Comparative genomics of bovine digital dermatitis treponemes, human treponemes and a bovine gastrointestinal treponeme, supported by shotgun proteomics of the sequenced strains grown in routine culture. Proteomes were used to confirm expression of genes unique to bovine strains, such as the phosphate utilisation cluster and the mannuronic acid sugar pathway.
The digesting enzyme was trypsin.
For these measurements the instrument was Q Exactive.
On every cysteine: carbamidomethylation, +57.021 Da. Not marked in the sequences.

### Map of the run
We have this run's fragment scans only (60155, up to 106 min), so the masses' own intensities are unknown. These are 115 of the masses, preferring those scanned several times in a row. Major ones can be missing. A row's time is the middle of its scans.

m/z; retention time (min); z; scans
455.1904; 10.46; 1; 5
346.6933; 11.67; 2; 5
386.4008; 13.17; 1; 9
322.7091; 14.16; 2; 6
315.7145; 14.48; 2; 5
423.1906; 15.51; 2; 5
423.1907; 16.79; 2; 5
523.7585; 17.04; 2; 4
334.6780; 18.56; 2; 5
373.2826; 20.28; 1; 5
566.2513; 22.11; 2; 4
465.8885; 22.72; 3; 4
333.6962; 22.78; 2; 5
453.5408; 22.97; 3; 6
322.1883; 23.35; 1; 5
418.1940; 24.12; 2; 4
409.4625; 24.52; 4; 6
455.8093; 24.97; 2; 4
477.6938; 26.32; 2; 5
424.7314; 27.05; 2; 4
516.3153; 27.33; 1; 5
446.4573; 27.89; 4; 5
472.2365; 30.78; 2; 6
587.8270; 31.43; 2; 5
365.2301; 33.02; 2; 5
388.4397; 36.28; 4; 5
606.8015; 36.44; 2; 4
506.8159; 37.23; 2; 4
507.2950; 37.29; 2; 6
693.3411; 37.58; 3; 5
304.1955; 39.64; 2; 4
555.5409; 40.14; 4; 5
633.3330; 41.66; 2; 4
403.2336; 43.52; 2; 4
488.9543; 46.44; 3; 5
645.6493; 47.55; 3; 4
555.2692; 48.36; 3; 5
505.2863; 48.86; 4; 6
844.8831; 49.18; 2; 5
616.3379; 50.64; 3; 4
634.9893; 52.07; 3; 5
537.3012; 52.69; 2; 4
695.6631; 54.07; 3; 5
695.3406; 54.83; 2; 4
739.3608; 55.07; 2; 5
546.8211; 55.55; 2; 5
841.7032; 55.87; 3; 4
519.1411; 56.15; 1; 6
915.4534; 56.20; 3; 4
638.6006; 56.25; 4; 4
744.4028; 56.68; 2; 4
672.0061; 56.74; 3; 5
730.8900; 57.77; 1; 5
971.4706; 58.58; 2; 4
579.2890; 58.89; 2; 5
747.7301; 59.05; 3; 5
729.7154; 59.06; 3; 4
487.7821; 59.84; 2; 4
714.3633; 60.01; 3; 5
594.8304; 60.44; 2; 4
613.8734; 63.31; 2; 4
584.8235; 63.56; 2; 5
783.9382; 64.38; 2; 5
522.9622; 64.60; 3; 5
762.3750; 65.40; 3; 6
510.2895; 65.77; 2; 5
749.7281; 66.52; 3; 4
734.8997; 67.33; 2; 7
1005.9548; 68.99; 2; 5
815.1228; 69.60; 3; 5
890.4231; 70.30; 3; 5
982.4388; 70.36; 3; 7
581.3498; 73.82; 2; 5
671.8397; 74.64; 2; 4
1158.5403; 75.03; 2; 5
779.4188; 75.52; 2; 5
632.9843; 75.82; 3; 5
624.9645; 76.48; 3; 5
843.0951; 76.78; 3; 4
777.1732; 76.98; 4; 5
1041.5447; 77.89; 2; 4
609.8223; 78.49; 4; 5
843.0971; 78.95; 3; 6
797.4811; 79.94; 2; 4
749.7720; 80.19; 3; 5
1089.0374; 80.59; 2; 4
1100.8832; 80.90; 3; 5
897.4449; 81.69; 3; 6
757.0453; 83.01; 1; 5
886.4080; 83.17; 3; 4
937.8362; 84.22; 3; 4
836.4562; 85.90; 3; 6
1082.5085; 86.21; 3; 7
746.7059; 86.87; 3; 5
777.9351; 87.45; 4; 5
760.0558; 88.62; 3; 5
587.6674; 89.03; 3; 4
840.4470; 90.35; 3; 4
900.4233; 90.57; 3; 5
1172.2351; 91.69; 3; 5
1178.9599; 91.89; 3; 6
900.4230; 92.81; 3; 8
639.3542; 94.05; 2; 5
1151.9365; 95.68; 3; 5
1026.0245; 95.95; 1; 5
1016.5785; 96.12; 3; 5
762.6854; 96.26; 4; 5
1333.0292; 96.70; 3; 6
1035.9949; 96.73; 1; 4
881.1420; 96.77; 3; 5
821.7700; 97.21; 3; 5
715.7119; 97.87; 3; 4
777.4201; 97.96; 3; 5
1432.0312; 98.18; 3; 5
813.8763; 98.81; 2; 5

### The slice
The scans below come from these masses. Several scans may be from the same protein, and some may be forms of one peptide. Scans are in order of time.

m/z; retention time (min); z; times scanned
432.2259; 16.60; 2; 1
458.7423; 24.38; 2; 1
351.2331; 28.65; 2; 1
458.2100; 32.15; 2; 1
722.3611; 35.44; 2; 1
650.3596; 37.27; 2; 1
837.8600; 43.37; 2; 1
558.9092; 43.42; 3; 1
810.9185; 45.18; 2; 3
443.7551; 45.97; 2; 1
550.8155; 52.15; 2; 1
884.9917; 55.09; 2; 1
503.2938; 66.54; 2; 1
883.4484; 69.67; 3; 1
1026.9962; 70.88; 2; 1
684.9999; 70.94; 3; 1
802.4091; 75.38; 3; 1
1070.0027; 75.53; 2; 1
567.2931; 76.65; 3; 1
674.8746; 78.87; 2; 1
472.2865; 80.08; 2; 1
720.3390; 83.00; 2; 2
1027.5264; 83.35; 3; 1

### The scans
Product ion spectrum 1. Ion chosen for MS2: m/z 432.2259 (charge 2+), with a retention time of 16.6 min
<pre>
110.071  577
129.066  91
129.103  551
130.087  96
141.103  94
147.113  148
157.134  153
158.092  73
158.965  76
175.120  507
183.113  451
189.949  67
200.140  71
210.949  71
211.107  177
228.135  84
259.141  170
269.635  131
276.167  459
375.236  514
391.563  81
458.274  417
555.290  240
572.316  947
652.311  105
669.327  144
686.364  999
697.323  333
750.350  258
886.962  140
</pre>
Matched peaks: 158.092 -> y1-17, 175.120 -> y1, 200.140 -> a2, 211.107 -> b2-17, 228.135 -> b2, 259.141 -> y2-17, 276.167 -> y2, 375.236 -> y3, 458.274 -> y4-64, 572.316 -> y5-64, 686.364 -> y6-64
Suggested sequence: LNNM[Oxidation]VTR
Confidence: very high
Protein: Transcription elongation factor GreA (greA, A0A0B7GV08, Treponema phagedenis)

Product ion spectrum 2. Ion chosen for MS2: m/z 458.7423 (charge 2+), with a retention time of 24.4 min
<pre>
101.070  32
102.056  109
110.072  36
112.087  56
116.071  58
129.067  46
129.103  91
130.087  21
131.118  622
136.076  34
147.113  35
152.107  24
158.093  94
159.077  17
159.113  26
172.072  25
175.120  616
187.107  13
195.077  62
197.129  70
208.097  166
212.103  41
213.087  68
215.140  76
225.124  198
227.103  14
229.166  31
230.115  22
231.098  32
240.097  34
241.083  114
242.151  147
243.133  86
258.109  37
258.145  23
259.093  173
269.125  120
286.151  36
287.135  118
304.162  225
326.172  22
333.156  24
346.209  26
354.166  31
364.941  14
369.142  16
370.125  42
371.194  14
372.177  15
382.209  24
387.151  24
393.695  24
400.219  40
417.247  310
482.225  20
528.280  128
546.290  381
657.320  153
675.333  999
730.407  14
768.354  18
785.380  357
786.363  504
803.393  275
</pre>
Matched peaks: 101.070 -> Imm-Q, 102.056 -> Imm-E, 112.087 -> Imm-R-17, 158.093 -> y1-17, 175.120 -> y1, 215.140 -> int(EI-28), 225.124 -> b2-17, 230.115 -> int(QE-28), 231.098 -> int(EE-28), 240.097 -> int(QE-18), 241.083 -> int(EE-18), 242.151 -> b2, 243.133 -> int(EI), 258.109 -> int(QE), 259.093 -> int(EE), 286.151 -> y2-18, 287.135 -> y2-17, 304.162 -> y2, 354.166 -> b3-17, 369.142 -> int(QEE-18), 371.194 -> b3, 372.177 -> int(EEI), 387.151 -> int(QEE), 400.219 -> y3-17, 417.247 -> y3, 482.225 -> b4-18, 528.280 -> y4-18, 546.290 -> y4, 657.320 -> y5-18, 675.333 -> y5, 785.380 -> y6-18, 786.363 -> y6-17, 803.393 -> y6
Suggested sequence: LQEEIER
Confidence: high
Protein: Transcription elongation factor GreA (greA, A0A0B7GV08, Treponema phagedenis)

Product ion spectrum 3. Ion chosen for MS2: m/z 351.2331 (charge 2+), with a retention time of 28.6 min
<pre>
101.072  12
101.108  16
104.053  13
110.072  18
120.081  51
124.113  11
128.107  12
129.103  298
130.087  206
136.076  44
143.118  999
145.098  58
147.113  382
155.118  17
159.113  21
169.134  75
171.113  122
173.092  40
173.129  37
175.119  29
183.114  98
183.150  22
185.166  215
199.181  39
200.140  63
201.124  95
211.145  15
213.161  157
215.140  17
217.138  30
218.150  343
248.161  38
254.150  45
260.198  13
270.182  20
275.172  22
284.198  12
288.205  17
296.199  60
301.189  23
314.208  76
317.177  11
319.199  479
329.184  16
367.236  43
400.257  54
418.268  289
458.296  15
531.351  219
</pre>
Matched peaks: 101.108 -> Imm-K, 129.103 -> y1-18, 130.087 -> y1-17, 143.118 -> a2, 145.098 -> int(TA-28), 147.113 -> y1, 171.113 -> b2, 173.092 -> int(TA), 185.166 -> int(IV-28), 200.140 -> y2-18, 201.124 -> y2-17, 213.161 -> int(IV), 218.150 -> y2, 284.198 -> b3, 301.189 -> y3-18, 314.208 -> y6-17^2, 319.199 -> y3, 400.257 -> y4-18, 418.268 -> y4, 531.351 -> y5
Suggested sequence: GLIVTAK
Confidence: high
Protein: Transcription elongation factor GreA (greA, A0A0B7GV08, Treponema phagedenis)

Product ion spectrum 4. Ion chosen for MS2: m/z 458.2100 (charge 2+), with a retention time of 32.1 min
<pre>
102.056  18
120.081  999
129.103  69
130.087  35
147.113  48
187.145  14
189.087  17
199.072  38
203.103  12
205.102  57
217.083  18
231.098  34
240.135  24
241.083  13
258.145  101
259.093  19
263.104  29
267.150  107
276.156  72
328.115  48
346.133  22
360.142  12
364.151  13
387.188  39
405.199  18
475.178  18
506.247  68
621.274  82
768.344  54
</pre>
Matched peaks: 102.056 -> Imm-E, 120.081 -> Imm-F, 129.103 -> y1-18, 130.087 -> y1-17, 147.113 -> y1, 189.087 -> int(DT-28), 199.072 -> int(DT-18), 203.103 -> int(TE-28), 217.083 -> int(DT), 231.098 -> int(TE), 241.083 -> int(EE-18), 258.145 -> y2-18, 259.093 -> int(EE), 263.104 -> int(FD), 267.150 -> a2, 276.156 -> y2, 360.142 -> int(TEE), 364.151 -> int(FDT), 387.188 -> y3-18, 405.199 -> y3, 506.247 -> y4, 621.274 -> y5, 768.344 -> y6
Suggested sequence: FFDTEEK
Confidence: very high
Protein: Transcription elongation factor GreA (greA, A0A0B7GV08, Treponema phagedenis)

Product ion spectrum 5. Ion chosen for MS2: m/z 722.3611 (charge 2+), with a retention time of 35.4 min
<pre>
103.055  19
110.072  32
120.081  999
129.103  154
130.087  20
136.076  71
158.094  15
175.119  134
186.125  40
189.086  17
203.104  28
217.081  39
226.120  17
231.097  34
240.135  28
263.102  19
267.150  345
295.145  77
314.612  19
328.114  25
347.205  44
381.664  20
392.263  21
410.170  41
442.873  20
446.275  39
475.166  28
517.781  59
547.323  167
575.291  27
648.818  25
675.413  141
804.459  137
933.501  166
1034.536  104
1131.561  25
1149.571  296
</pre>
Relative to scan 4, the neutral mass is about 528.30 Da heavier. Shifted by that mass: that scan's y1 to 675.413 (y6 here), y2 to 804.459 (y7 here), y3 to 933.501 (y8 here), y4 to 1034.536 (y9 here), y5 to 1149.571 (y10 here).
Matched peaks: 120.081 -> Imm-F, 158.094 -> y1-17, 175.119 -> y1, 189.086 -> int(DT-28), 203.104 -> int(TE-28), 217.081 -> int(DT), 231.097 -> int(TE), 263.102 -> int(FD), 267.150 -> a2, 295.145 -> b2, 347.205 -> y3, 410.170 -> b3, 446.275 -> y4, 475.166 -> int(DTEE), 517.781 -> y9^2, 547.323 -> y5, 575.291 -> y10^2, 648.818 -> y11^2, 675.413 -> y6, 804.459 -> y7, 933.501 -> y8, 1034.536 -> y9, 1131.561 -> y10-18, 1149.571 -> y10
Suggested sequence: FFDTEEKTVTAR
Confidence: very high
Protein: Transcription elongation factor GreA (greA, A0A0B7GV08, Treponema phagedenis)

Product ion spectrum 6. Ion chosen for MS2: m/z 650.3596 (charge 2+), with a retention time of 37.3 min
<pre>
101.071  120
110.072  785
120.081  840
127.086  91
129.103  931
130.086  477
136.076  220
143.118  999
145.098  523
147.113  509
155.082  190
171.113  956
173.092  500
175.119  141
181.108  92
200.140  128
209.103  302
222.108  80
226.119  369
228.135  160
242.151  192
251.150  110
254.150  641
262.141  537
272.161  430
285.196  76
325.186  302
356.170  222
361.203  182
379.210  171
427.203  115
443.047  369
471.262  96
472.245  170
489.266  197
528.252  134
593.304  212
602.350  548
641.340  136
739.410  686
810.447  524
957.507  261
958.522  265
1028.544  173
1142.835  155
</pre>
Matched peaks: 101.071 -> Imm-Q, 110.072 -> Imm-H, 120.081 -> Imm-F, 129.103 -> y1-18, 130.086 -> y1-17, 143.118 -> a2, 145.098 -> int(AT-28), 147.113 -> y1, 155.082 -> int(AT-18), 171.113 -> b2, 173.092 -> int(AT), 181.108 -> int(AH-28), 200.140 -> int(QV-28), 209.103 -> int(AH), 228.135 -> int(QV), 242.151 -> int(LQ), 251.150 -> int(HL), 254.150 -> b3-18, 262.141 -> y2, 272.161 -> b3, 325.186 -> b4-18, 356.170 -> int(FAH), 361.203 -> y3, 379.210 -> int(HLQ), 471.262 -> y4-18, 472.245 -> y4-17, 489.266 -> y4, 602.350 -> y5, 739.410 -> y6, 810.447 -> y7, 957.507 -> y8, 1028.544 -> y9
Suggested sequence: VATAFAHLQVDK
Confidence: very high
Protein: Transcription elongation factor GreA (greA, A0A0B7GV08, Treponema phagedenis)

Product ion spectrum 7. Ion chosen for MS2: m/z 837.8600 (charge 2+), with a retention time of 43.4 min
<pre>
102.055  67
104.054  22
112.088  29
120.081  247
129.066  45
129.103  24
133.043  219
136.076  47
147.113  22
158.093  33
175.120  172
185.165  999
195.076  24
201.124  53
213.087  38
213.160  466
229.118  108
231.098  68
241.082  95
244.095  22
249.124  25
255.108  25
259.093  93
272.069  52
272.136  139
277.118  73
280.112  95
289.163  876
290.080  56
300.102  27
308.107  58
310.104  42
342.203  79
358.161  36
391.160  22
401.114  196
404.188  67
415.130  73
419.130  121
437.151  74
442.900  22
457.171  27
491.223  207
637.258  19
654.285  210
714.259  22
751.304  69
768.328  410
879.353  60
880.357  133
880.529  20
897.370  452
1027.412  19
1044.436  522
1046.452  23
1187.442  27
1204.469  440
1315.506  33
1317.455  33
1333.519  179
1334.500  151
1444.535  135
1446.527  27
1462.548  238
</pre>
Matched peaks: 102.055 -> Imm-E, 112.088 -> Imm-R-17, 120.081 -> Imm-F, 133.043 -> Imm-C(cam), 136.076 -> Imm-Y, 158.093 -> y1-17, 175.120 -> y1, 185.165 -> a2, 201.124 -> int(VE-28), 213.160 -> b2, 229.118 -> int(VE), 231.098 -> int(EE-28), 241.082 -> int(EE-18), 244.095 -> int(EN), 249.124 -> int(FE-28), 259.093 -> int(EE), 272.069 -> int(EC-18), 272.136 -> y2-17, 277.118 -> int(FE), 280.112 -> int(CF-28), 289.163 -> y2, 290.080 -> int(EC), 308.107 -> int(CF), 342.203 -> b3, 358.161 -> int(VEE), 391.160 -> int(FEN), 404.188 -> y3, 437.151 -> int(ECF), 491.223 -> y4, 637.258 -> y5-17, 654.285 -> y5, 751.304 -> y6-17, 768.328 -> y6, 879.353 -> y7-18, 897.370 -> y7, 1027.412 -> y8-17, 1044.436 -> y8, 1187.442 -> y9-17, 1204.469 -> y9, 1315.506 -> y10-18, 1333.519 -> y10, 1444.535 -> y11-18, 1462.548 -> y11
Suggested sequence: LVEECFENYSDNR
Confidence: very high
Protein: Transcription elongation factor GreA (greA, A0A0B7GV08, Treponema phagedenis)

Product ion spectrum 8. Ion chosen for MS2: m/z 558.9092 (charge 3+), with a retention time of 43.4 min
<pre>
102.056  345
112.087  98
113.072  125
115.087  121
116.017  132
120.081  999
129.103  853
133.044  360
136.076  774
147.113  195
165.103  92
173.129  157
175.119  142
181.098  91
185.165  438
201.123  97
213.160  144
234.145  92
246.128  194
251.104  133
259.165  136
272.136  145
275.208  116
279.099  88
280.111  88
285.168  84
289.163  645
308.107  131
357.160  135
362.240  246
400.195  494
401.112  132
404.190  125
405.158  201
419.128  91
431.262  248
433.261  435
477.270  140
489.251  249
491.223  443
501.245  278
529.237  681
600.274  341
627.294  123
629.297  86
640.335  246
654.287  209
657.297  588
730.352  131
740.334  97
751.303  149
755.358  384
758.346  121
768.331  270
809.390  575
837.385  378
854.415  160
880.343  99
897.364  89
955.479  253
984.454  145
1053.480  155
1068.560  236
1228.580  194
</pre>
The same neutral mass as scan 7, at another charge and at about the same time. Shared peaks include scan 7's b2, y1, y2, y3, y4, y5 and y6.
Matched peaks: 102.056 -> Imm-E, 112.087 -> Imm-R-17, 120.081 -> Imm-F, 133.044 -> Imm-C(cam), 136.076 -> Imm-Y, 175.119 -> y1, 185.165 -> a2, 213.160 -> b2, 272.136 -> y2-17, 289.163 -> y2, 404.190 -> y3, 491.223 -> y4, 654.287 -> y5, 751.303 -> y6-17, 768.331 -> y6, 880.343 -> y7-17
Suggested sequence: LVEECFENYSDNR
Confidence: very high
Protein: Transcription elongation factor GreA (greA, A0A0B7GV08, Treponema phagedenis)
Apparently also in the isolation window: RQDEAGTPFCITVDYDSKK, 4+, precursor 558.27. Ions: 147.113 -> y1, 275.208 -> y2, 285.168 -> b2, 362.240 -> y3, 400.195 -> b3, 477.270 -> y4, 529.237 -> b4, 600.274 -> b5, 640.335 -> y5, 657.297 -> b6, 755.358 -> y6, 758.346 -> b7, 955.479 -> y8, 1068.560 -> y9

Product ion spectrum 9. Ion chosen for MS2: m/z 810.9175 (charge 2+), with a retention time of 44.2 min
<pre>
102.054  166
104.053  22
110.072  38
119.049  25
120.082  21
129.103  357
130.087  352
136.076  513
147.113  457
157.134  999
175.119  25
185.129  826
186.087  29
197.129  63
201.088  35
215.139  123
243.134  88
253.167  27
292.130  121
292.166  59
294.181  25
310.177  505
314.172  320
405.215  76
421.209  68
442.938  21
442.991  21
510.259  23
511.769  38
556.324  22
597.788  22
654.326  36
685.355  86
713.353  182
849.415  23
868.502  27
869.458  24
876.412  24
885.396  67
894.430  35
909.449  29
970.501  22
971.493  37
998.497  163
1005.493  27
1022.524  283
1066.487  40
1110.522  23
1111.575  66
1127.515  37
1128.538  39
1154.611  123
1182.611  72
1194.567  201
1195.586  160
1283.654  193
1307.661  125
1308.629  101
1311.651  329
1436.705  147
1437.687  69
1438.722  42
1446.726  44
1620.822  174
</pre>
Matched peaks: 102.054 -> Imm-E, 129.103 -> y1-18, 130.087 -> y1-17, 136.076 -> Imm-Y, 147.113 -> y1, 157.134 -> a2, 185.129 -> b2, 186.087 -> int(NA), 201.088 -> int(AE), 215.139 -> int(LE-28), 243.134 -> int(LE), 292.166 -> y2-18, 310.177 -> y2, 314.172 -> b3, 421.209 -> y3-18, 510.259 -> y4, 511.769 -> y8^2, 597.788 -> y10^2, 654.326 -> y11^2, 868.502 -> b8, 909.449 -> y7, 1005.493 -> y8-17, 1022.524 -> y8, 1111.575 -> b10, 1154.611 -> a11, 1182.611 -> b11, 1194.567 -> y10, 1283.654 -> a12, 1307.661 -> y11, 1311.651 -> b12, 1436.705 -> y12, 1620.822 -> parent
Suggested sequence: ALELGDLRENAEYK
Confidence: very high
Protein: Transcription elongation factor GreA (greA, A0A0B7GV08, Treponema phagedenis)

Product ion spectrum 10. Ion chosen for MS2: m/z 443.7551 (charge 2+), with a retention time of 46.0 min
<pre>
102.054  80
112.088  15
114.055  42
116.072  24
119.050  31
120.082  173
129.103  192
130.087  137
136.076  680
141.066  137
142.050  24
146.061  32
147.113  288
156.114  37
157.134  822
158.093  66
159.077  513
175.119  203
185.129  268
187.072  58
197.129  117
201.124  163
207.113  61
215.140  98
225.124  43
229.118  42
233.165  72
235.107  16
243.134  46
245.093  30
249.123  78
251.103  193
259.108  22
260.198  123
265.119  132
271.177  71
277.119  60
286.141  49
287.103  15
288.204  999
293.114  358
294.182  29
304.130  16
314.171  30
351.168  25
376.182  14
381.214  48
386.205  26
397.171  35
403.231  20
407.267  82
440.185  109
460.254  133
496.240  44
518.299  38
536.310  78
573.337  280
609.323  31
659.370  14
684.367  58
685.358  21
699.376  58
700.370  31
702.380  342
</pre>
Compared with scan 9, the neutral mass is about 734.32 Da lighter. The peaks in common include that scan's b2 and b3. Shifted by that mass: scan 9's y7 to 175.119 (y1 here), y8 to 288.204 (y2 here), y10 to 460.254 (y4 here), y11 to 573.337 (y5 here), y12 to 702.380 (y6 here).
Matched peaks: 102.054 -> Imm-E, 112.088 -> Imm-R-17, 157.134 -> a2, 158.093 -> y1-17, 175.119 -> y1, 185.129 -> b2, 201.124 -> int(DL-28), 215.140 -> int(LE-28), 225.124 -> int(LE-18), 229.118 -> int(DL), 243.134 -> int(LE), 271.177 -> y2-17, 286.141 -> int(LGD), 288.204 -> y2, 314.171 -> b3, 386.205 -> y3-17, 403.231 -> y3, 460.254 -> y4, 573.337 -> y5, 684.367 -> y6-18, 685.358 -> y6-17, 702.380 -> y6
Suggested sequence: ALELGDLR
Confidence: very high
Protein: Transcription elongation factor GreA (greA, A0A0B7GV08, Treponema phagedenis)

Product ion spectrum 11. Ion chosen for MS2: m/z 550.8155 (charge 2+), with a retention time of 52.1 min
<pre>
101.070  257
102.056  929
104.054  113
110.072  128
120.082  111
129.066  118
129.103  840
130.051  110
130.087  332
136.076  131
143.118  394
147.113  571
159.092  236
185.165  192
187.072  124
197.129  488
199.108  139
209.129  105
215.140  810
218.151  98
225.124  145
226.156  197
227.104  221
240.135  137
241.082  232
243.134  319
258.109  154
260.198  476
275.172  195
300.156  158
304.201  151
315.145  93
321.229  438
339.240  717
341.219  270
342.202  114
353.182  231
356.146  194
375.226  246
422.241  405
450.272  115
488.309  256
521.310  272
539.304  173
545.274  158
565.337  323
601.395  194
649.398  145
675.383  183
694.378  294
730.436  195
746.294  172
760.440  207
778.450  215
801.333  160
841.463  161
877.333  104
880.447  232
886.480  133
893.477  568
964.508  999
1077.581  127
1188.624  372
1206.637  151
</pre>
Matched peaks: 101.070 -> Imm-Q, 102.056 -> a1, 129.103 -> y1-18, 130.087 -> y1-17, 147.113 -> y1, 215.140 -> a2, 225.124 -> b2-18, 243.134 -> b2, 260.198 -> y2, 342.202 -> int(IID), 353.182 -> b3-18, 375.226 -> y3, 488.309 -> y4, 601.395 -> y5, 730.436 -> y6, 841.463 -> y7-17
Suggested sequence: ELQEIIDIK
Confidence: very high
Protein: Transcription elongation factor GreA (greA, A0A0B7GV08, Treponema phagedenis)
Apparently also in the isolation window: KPIPEEEGLELADEKVFGAK, 4+, precursor 550.55. Ions: 218.151 -> y2, 226.156 -> b2, 275.172 -> y3, 339.240 -> b3, 422.241 -> y4, 521.310 -> y5, 565.337 -> b5, 694.378 -> b6, 778.450 -> y7, 880.447 -> b8, 893.477 -> y8, 964.508 -> y9, 1206.637 -> y11

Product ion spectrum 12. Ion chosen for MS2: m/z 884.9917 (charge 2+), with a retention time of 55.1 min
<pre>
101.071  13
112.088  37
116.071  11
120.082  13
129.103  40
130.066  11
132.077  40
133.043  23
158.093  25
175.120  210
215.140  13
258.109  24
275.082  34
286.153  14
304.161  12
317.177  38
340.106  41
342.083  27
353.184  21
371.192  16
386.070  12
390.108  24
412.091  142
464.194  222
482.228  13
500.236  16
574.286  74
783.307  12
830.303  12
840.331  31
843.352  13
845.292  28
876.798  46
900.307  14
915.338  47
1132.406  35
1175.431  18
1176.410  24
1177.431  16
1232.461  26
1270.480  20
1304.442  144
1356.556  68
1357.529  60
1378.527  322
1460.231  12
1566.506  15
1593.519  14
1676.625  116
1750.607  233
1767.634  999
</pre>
Matched peaks: 101.071 -> Imm-Q, 129.103 -> y1-18, 215.140 -> a2, 353.184 -> b3-18, 371.192 -> b3, 482.228 -> b4-18, 500.236 -> b4, 574.286 -> y5
Suggested sequence: ELQEIIDIKIPENSK
Confidence: low
Protein: Transcription elongation factor GreA (greA, A0A0B7GV08, Treponema phagedenis), if the peptide is right

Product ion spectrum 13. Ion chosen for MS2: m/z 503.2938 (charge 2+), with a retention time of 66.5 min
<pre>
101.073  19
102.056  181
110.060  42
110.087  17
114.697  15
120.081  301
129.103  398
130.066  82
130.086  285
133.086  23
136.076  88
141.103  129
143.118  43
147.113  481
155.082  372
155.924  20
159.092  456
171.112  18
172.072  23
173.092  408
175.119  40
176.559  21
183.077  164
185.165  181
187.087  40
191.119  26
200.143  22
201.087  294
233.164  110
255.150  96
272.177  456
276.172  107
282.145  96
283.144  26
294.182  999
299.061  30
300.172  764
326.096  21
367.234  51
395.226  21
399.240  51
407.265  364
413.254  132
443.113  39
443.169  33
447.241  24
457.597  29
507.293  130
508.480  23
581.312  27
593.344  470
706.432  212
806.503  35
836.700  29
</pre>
Matched peaks: 102.056 -> a1, 120.081 -> Imm-F, 129.103 -> y1-18, 130.086 -> y1-17, 143.118 -> int(AV-28), 147.113 -> y1, 159.092 -> Imm-W, 171.112 -> int(AV), 173.092 -> a2, 183.077 -> b2-18, 201.087 -> b2, 272.177 -> int(IW-28), 276.172 -> y2-18, 282.145 -> b3-18, 294.182 -> y2, 300.172 -> int(IW), 395.226 -> b4-18, 399.240 -> int(VIW), 407.265 -> y3, 413.254 -> int(IWL), 447.241 -> int(WLF), 581.312 -> b5-18, 593.344 -> y4, 706.432 -> y5
Suggested sequence: EAVIWLFK
Confidence: very high
Protein: Transcription elongation factor GreA (greA, A0A0B7GV08, Treponema phagedenis)

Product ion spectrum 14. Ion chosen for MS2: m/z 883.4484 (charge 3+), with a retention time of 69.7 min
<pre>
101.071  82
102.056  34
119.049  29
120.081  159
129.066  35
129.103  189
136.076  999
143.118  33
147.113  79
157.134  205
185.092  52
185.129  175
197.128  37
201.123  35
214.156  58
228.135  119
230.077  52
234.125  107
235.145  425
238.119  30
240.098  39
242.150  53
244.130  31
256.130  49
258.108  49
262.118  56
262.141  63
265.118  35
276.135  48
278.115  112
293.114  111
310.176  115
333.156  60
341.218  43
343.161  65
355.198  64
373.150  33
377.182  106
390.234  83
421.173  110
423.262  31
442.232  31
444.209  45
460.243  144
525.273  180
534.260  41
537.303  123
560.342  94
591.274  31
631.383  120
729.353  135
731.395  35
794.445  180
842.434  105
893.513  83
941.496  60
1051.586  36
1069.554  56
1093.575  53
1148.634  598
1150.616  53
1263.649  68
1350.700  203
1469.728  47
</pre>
Matched peaks: 101.071 -> Imm-Q, 102.056 -> Imm-E, 120.081 -> Imm-F, 129.066 -> int(AG), 129.103 -> y1-18, 136.076 -> Imm-Y, 147.113 -> y1, 185.092 -> int(PS), 201.123 -> int(IS), 214.156 -> int(QI-28), 234.125 -> int(NF-28), 235.145 -> a2, 238.119 -> int(PSA-18), 240.098 -> int(EQ-18), 242.150 -> int(QI), 244.130 -> y2-18, 256.130 -> int(PSA), 258.108 -> int(EQ), 262.118 -> int(NF), 262.141 -> y2, 265.118 -> int(YE-28), 276.135 -> int(FAG), 278.115 -> int(YN), 293.114 -> int(YE), 333.156 -> int(NFA), 355.198 -> int(PSAV), 377.182 -> b3, 390.234 -> y3, 421.173 -> int(YEQ), 444.209 -> int(QISD), 534.260 -> int(LYEQ), 560.342 -> y5, 631.383 -> y6, 794.445 -> y7, 893.513 -> y8, 1051.586 -> y10, 1148.634 -> y11, 1263.649 -> y12, 1350.700 -> y13
Suggested sequence: VYNFAGLYEQISDPSAVYAGIKDK
Confidence: very high
Protein: Transcription elongation factor GreA (greA, A0A0B7GV08, Treponema phagedenis)
Apparently also in the isolation window: RGSIDAELVQLNASIANYASLPTDK, 3+, precursor 882.80. Ions: 460.243 -> y4, 729.353 -> b7, 731.395 -> y7, 842.434 -> b8

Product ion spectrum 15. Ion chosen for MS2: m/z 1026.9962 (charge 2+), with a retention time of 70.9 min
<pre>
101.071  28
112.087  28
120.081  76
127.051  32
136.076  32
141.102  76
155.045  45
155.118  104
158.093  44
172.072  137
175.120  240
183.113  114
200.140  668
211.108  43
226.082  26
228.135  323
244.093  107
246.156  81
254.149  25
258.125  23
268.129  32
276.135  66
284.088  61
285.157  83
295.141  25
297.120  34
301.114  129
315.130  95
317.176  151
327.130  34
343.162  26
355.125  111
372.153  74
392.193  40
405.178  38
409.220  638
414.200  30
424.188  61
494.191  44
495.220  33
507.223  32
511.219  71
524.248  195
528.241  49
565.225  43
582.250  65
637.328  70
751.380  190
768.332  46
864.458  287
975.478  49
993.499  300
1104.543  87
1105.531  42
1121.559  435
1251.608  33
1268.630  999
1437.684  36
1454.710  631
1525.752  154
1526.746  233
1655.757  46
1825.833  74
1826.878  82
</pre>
Matched peaks: 101.071 -> Imm-Q, 112.087 -> Imm-R-17, 120.081 -> Imm-F, 136.076 -> Imm-Y, 158.093 -> y1-17, 172.072 -> int(GN), 175.120 -> y1, 200.140 -> a2, 211.108 -> b2-17, 226.082 -> int(NE-18), 228.135 -> b2, 244.093 -> int(NE), 246.156 -> y2, 258.125 -> int(AW), 268.129 -> b3-17, 276.135 -> int(FQ), 285.157 -> b3, 297.120 -> int(NEA-18), 301.114 -> int(GNE), 315.130 -> int(NEA), 343.162 -> int(NID), 372.153 -> int(GNEA), 392.193 -> y3-17, 405.178 -> int(FQE), 409.220 -> y3, 414.200 -> int(IGNE), 507.223 -> y4-17, 511.219 -> b5-17, 524.248 -> y4, 528.241 -> b5, 582.250 -> b6-17, 637.328 -> y5, 751.380 -> y6, 768.332 -> b7-17, 864.458 -> y7, 993.499 -> y8, 1104.543 -> y9-17, 1121.559 -> y9, 1251.608 -> y10-17, 1268.630 -> y10, 1437.684 -> y11-17, 1454.710 -> y11, 1525.752 -> y12, 1526.746 -> y12 13C
Suggested sequence: NIGNEAWFQELNIDYAR
Confidence: very high
Protein: Transcription elongation factor GreA (greA, A0A0B7GV08, Treponema phagedenis)

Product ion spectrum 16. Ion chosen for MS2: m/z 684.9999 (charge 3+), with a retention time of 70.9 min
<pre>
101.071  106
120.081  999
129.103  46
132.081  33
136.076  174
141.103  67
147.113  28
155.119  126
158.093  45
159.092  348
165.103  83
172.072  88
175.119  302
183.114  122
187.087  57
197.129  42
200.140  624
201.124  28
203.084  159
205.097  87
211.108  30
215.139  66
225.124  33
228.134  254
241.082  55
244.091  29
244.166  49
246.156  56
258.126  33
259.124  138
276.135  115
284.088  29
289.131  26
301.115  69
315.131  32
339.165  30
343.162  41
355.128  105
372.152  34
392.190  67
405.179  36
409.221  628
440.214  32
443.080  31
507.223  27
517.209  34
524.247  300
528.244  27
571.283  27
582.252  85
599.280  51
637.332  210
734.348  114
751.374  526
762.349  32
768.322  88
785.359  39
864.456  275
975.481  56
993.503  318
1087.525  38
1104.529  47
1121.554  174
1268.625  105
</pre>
The same neutral mass as scan 15, in a different charge state and at about the same time. Recurring here: that scan's y3, y4, y5, y6, y7, y8, y9 and y10.
Matched peaks: 101.071 -> Imm-Q, 120.081 -> Imm-F, 136.076 -> Imm-Y, 158.093 -> y1-17, 159.092 -> Imm-W, 172.072 -> int(GN), 175.119 -> y1, 200.140 -> a2, 211.108 -> b2-17, 228.134 -> b2, 244.091 -> int(NE), 246.156 -> y2, 258.126 -> int(AW), 276.135 -> int(FQ), 301.115 -> int(GNE), 315.131 -> int(NEA), 343.162 -> int(NID), 372.152 -> int(GNEA), 392.190 -> y3-17, 405.179 -> int(FQE), 409.221 -> y3, 507.223 -> y4-17, 524.247 -> y4, 528.244 -> b5, 571.283 -> a6, 582.252 -> b6-17, 599.280 -> b6, 637.332 -> y5, 734.348 -> y6-17, 751.374 -> y6, 785.359 -> b7, 864.456 -> y7, 993.503 -> y8, 1104.529 -> y9-17, 1121.554 -> y9, 1268.625 -> y10
Suggested sequence: NIGNEAWFQELNIDYAR
Confidence: very high
Protein: Transcription elongation factor GreA (greA, A0A0B7GV08, Treponema phagedenis)

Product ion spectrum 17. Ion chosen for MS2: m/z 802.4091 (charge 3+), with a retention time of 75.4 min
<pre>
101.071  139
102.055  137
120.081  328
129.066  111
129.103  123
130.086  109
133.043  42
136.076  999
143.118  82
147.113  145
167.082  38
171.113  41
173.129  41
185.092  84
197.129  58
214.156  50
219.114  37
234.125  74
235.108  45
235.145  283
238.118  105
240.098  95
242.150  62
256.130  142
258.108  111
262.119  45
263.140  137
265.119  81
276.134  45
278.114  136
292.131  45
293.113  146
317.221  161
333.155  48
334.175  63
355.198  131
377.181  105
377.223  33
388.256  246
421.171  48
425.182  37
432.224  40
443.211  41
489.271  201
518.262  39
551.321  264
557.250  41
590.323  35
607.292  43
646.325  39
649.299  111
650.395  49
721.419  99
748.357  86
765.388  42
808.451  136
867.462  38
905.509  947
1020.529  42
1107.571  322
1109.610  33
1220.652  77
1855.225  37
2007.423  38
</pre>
Against scan 14, this peptide measures about 243.12 Da lighter. Recurring here: scan 14's b3 and y1. Shifted by that mass: scan 14's y5 to 317.221 (y3 here), y6 to 388.256 (y4 here), y7 to 551.321 (y5 here), y8 to 650.395 (y6 here), y10 to 808.451 (y8 here).
Matched peaks: 101.071 -> Imm-Q, 102.055 -> Imm-E, 120.081 -> Imm-F, 129.066 -> int(AG), 129.103 -> y1-18, 130.086 -> y1-17, 136.076 -> Imm-Y, 143.118 -> int(GL-28), 147.113 -> y1, 167.082 -> int(PS-18), 171.113 -> int(GL), 185.092 -> int(PS), 214.156 -> int(QI-28), 219.114 -> int(FA), 234.125 -> int(NF-28), 235.108 -> int(YA), 235.145 -> a2, 238.118 -> int(PSA-18), 240.098 -> int(EQ-18), 242.150 -> int(QI), 256.130 -> int(PSA), 258.108 -> int(EQ), 262.119 -> int(NF), 263.140 -> b2, 265.119 -> int(YE-28), 276.134 -> int(FAG), 278.114 -> int(YN), 292.131 -> int(YAG), 293.113 -> int(YE), 317.221 -> y3, 333.155 -> int(NFA), 334.175 -> int(GLY), 355.198 -> int(PSAV), 377.181 -> b3, 388.256 -> y4, 421.171 -> int(YEQ), 425.182 -> int(YNF), 518.262 -> int(PSAVY), 551.321 -> y5, 650.395 -> y6, 721.419 -> y7, 748.357 -> b7-17, 765.388 -> b7, 808.451 -> y8, 905.509 -> y9, 1020.529 -> y10, 1107.571 -> y11, 1220.652 -> y12
Suggested sequence: VYNFAGLYEQISDPSAVYAGIK
Confidence: very high
Protein: Transcription elongation factor GreA (greA, A0A0B7GV08, Treponema phagedenis)

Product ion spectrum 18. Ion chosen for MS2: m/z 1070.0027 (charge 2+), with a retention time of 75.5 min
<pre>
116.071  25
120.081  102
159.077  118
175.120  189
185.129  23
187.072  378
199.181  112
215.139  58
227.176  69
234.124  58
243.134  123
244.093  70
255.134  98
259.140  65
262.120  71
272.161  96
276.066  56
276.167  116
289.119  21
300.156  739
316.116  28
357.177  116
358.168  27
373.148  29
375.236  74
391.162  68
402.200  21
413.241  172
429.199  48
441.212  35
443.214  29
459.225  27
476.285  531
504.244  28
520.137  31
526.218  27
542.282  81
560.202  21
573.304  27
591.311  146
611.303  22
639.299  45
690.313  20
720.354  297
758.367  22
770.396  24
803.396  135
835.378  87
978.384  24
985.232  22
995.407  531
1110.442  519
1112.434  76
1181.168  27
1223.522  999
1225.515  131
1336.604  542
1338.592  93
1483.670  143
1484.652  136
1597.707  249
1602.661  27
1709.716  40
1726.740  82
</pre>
Matched peaks: 120.081 -> Imm-F, 159.077 -> a2, 175.120 -> y1, 185.129 -> int(AL), 187.072 -> b2, 199.181 -> int(LL-28), 215.139 -> int(LE-28), 227.176 -> int(LL), 234.124 -> int(NF-28), 243.134 -> int(LE), 244.093 -> int(EN), 259.140 -> y2-17, 262.120 -> int(NF), 272.161 -> a3, 276.066 -> int(DC), 276.167 -> y2, 300.156 -> b3, 357.177 -> int(LEN), 373.148 -> int(ENF-18), 375.236 -> y3, 391.162 -> int(ENF), 413.241 -> b4, 476.285 -> y4, 504.244 -> int(LENF), 520.137 -> int(DCDE), 542.282 -> b5, 573.304 -> y5-18, 591.311 -> y5, 639.299 -> b6-17, 720.354 -> y6, 803.396 -> b7, 835.378 -> y7, 978.384 -> y8-17, 995.407 -> y8, 1110.442 -> y9, 1223.522 -> y10, 1336.604 -> y11, 1483.670 -> y12, 1597.707 -> y13
Suggested sequence: DALLENFILDCDEDTVTR
Confidence: very high
Protein: Transcription elongation factor GreA (greA, A0A0B7GV08, Treponema phagedenis)

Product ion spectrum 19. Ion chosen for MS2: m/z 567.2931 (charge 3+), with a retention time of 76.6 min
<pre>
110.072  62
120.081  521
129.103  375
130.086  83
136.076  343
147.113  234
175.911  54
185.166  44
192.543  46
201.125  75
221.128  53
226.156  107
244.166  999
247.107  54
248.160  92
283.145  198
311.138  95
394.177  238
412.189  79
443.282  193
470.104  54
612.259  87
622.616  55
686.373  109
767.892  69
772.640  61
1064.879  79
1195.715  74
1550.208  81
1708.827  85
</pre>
Matched peaks: 120.081 -> Imm-F, 129.103 -> y1-18, 130.086 -> y1-17, 136.076 -> Imm-Y, 147.113 -> y1, 226.156 -> y2-18, 244.166 -> y2, 283.145 -> a2, 311.138 -> b2, 394.177 -> b3-18, 412.189 -> b3, 686.373 -> y6, 767.892 -> y13-18^2
Suggested sequence: FYTFINDIVDLDPK
Confidence: high
Protein: Transcription elongation factor GreA (greA, A0A0B7GV08, Treponema phagedenis)

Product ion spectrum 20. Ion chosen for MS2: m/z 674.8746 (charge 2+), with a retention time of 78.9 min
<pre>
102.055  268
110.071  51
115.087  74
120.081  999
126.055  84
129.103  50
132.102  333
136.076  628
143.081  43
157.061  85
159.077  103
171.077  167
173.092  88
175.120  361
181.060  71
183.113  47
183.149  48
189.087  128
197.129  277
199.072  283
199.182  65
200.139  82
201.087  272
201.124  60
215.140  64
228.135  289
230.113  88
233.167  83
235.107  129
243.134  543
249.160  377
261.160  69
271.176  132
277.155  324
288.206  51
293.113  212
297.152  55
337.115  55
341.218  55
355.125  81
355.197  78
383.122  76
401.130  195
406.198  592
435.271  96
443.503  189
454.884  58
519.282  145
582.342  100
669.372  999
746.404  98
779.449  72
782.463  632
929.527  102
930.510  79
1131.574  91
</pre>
Matched peaks: 102.055 -> Imm-E, 132.102 -> y1, 136.076 -> Imm-Y, 230.113 -> int(SAA), 243.134 -> y2-18, 249.160 -> a2, 277.155 -> b2, 341.218 -> int(ILN), 406.198 -> b3, 519.282 -> b4, 746.404 -> b6
Suggested sequence: IYEILNISAAEI
Confidence: high
Protein: Transcription elongation factor GreA (greA, A0A0B7GV08, Treponema phagedenis)
Apparently also in the isolation window: ESSDFISFFLR, 2+, precursor 674.34. Ions: 175.120 -> y1, 288.206 -> y2, 435.271 -> y3, 582.342 -> y4, 669.372 -> y5, 782.463 -> y6, 929.527 -> y7

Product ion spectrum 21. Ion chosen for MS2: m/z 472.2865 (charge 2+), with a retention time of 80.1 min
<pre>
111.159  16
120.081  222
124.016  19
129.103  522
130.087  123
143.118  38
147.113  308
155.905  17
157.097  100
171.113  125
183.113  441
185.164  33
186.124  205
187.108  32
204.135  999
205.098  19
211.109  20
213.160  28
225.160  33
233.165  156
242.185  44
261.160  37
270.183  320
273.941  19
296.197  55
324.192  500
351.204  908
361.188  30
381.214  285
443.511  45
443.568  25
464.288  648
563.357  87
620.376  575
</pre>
Matched peaks: 120.081 -> Imm-F, 129.103 -> y1-18, 130.087 -> y1-17, 143.118 -> int(LG-28), 147.113 -> y1, 157.097 -> int(GV), 171.113 -> int(LG), 183.113 -> a2, 185.164 -> int(VL-28), 186.124 -> y2-18, 187.108 -> y2-17, 204.135 -> y2, 205.098 -> int(FG), 211.109 -> b2, 213.160 -> int(VL), 233.165 -> int(LF-28), 261.160 -> int(LF), 270.183 -> int(VLG), 296.197 -> a3, 324.192 -> b3, 351.204 -> y3, 381.214 -> b4, 464.288 -> y4, 563.357 -> y5, 620.376 -> y6
Suggested sequence: [Gln->pyro-Glu]-QVLGVLFGK
Confidence: very high
Protein: Transcription elongation factor GreA (greA, A0A0B7GV08, Treponema phagedenis)

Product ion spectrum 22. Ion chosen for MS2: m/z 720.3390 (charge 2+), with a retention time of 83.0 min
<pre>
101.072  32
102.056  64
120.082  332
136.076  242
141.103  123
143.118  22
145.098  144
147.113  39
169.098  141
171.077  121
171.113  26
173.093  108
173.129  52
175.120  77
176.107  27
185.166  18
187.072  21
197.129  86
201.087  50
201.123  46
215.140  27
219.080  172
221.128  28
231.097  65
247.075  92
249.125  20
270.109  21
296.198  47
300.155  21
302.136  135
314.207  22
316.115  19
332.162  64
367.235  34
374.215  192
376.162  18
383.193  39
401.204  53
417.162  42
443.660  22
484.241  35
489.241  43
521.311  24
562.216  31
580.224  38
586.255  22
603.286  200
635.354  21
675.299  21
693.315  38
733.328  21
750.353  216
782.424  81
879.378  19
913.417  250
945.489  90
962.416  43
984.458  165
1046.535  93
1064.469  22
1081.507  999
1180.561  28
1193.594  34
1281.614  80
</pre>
Matched peaks: 120.082 -> Imm-F, 136.076 -> Imm-Y, 147.113 -> y1, 219.080 -> a2, 247.075 -> b2, 376.162 -> int(FNN), 521.311 -> y4, 635.354 -> y5, 782.424 -> y6, 945.489 -> y7, 1046.535 -> y8, 1193.594 -> y9
Suggested sequence: DMFTYFNNFLK
Confidence: very high
Protein: Transcription elongation factor GreA (greA, A0A0B7GV08, Treponema phagedenis)
Apparently also in the isolation window: TAEDYLGETVTEAVITVPAYFNDAQR, 4+, precursor 719.10. Ions: 173.093 -> b2, 175.120 -> y1, 302.136 -> b3, 374.215 -> y3, 417.162 -> b4, 489.241 -> y4, 580.224 -> b5, 603.286 -> y5, 693.315 -> b6, 750.353 -> y6, 879.378 -> b8, 913.417 -> y7, 984.458 -> y8, 1081.507 -> y9

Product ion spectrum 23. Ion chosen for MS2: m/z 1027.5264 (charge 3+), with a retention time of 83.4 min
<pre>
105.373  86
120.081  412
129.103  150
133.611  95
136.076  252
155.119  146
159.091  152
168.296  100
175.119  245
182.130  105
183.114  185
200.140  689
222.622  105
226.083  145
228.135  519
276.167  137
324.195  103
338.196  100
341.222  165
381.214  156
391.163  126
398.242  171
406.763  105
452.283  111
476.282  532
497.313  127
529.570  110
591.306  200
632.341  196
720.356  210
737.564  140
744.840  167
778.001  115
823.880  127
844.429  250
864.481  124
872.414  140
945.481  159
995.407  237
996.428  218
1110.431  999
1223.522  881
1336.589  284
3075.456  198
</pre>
Relative to scan 18, this peptide measures about 941.57 Da heavier. Recurring here: that scan's y2, y4, y5, y6, y8, y9, y10 and y11.
Matched peaks: 120.081 -> Imm-F, 175.119 -> y1, 200.140 -> a2, 228.135 -> b2, 276.167 -> y2, 324.195 -> b3-17, 341.222 -> b3, 381.214 -> b4-17, 391.163 -> int(ENF), 398.242 -> b4, 476.282 -> y4, 497.313 -> b5, 591.306 -> y5, 720.356 -> y6, 864.481 -> b16-17^2, 995.407 -> y8, 1110.431 -> y9, 1223.522 -> y10, 1336.589 -> y11
Suggested sequence: QVLGVLFGKDALLENFILDCDEDTVTR
Confidence: very high
Protein: Transcription elongation factor GreA (greA, A0A0B7GV08, Treponema phagedenis)

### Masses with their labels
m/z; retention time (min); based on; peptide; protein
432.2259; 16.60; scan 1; LNNM[Oxidation]VTR; greA
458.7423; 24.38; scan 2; LQEEIER; greA
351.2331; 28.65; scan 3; GLIVTAK; greA
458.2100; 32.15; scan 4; FFDTEEK; greA
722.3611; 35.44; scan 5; FFDTEEKTVTAR; greA
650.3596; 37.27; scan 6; VATAFAHLQVDK; greA
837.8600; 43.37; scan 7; LVEECFENYSDNR; greA
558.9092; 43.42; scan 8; LVEECFENYSDNR; greA
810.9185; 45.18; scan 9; ALELGDLRENAEYK; greA
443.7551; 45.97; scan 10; ALELGDLR; greA
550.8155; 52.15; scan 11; ELQEIIDIK; greA
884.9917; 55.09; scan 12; ELQEIIDIKIPENSK (uncertain); greA, if the peptide is right
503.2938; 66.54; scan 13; EAVIWLFK; greA
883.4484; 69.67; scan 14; VYNFAGLYEQISDPSAVYAGIKDK; greA
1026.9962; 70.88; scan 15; NIGNEAWFQELNIDYAR; greA
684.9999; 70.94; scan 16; NIGNEAWFQELNIDYAR; greA
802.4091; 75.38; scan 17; VYNFAGLYEQISDPSAVYAGIK; greA
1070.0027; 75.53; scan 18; DALLENFILDCDEDTVTR; greA
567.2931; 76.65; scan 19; FYTFINDIVDLDPK; greA
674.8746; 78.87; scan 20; IYEILNISAAEI; greA
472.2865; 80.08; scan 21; [Gln->pyro-Glu]-QVLGVLFGK; greA
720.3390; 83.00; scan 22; DMFTYFNNFLK; greA
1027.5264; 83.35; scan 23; QVLGVLFGKDALLENFILDCDEDTVTR; greA

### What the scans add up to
- Scans 1, 2, 3, 4, 5, 6, 7, 8, 9, 10, 11, 13, 14, 15, 16, 17, 18, 19, 20, 21, 22 and 23: 20 peptides of Transcription elongation factor GreA (greA, A0A0B7GV08, Treponema phagedenis). These scans cover residues 486-496, 515-550, 599-636, 667-707, 725-743, 751-759, 770-783, 792-805 and 882-893 of its 893 residues. Scan 12 may belong here too.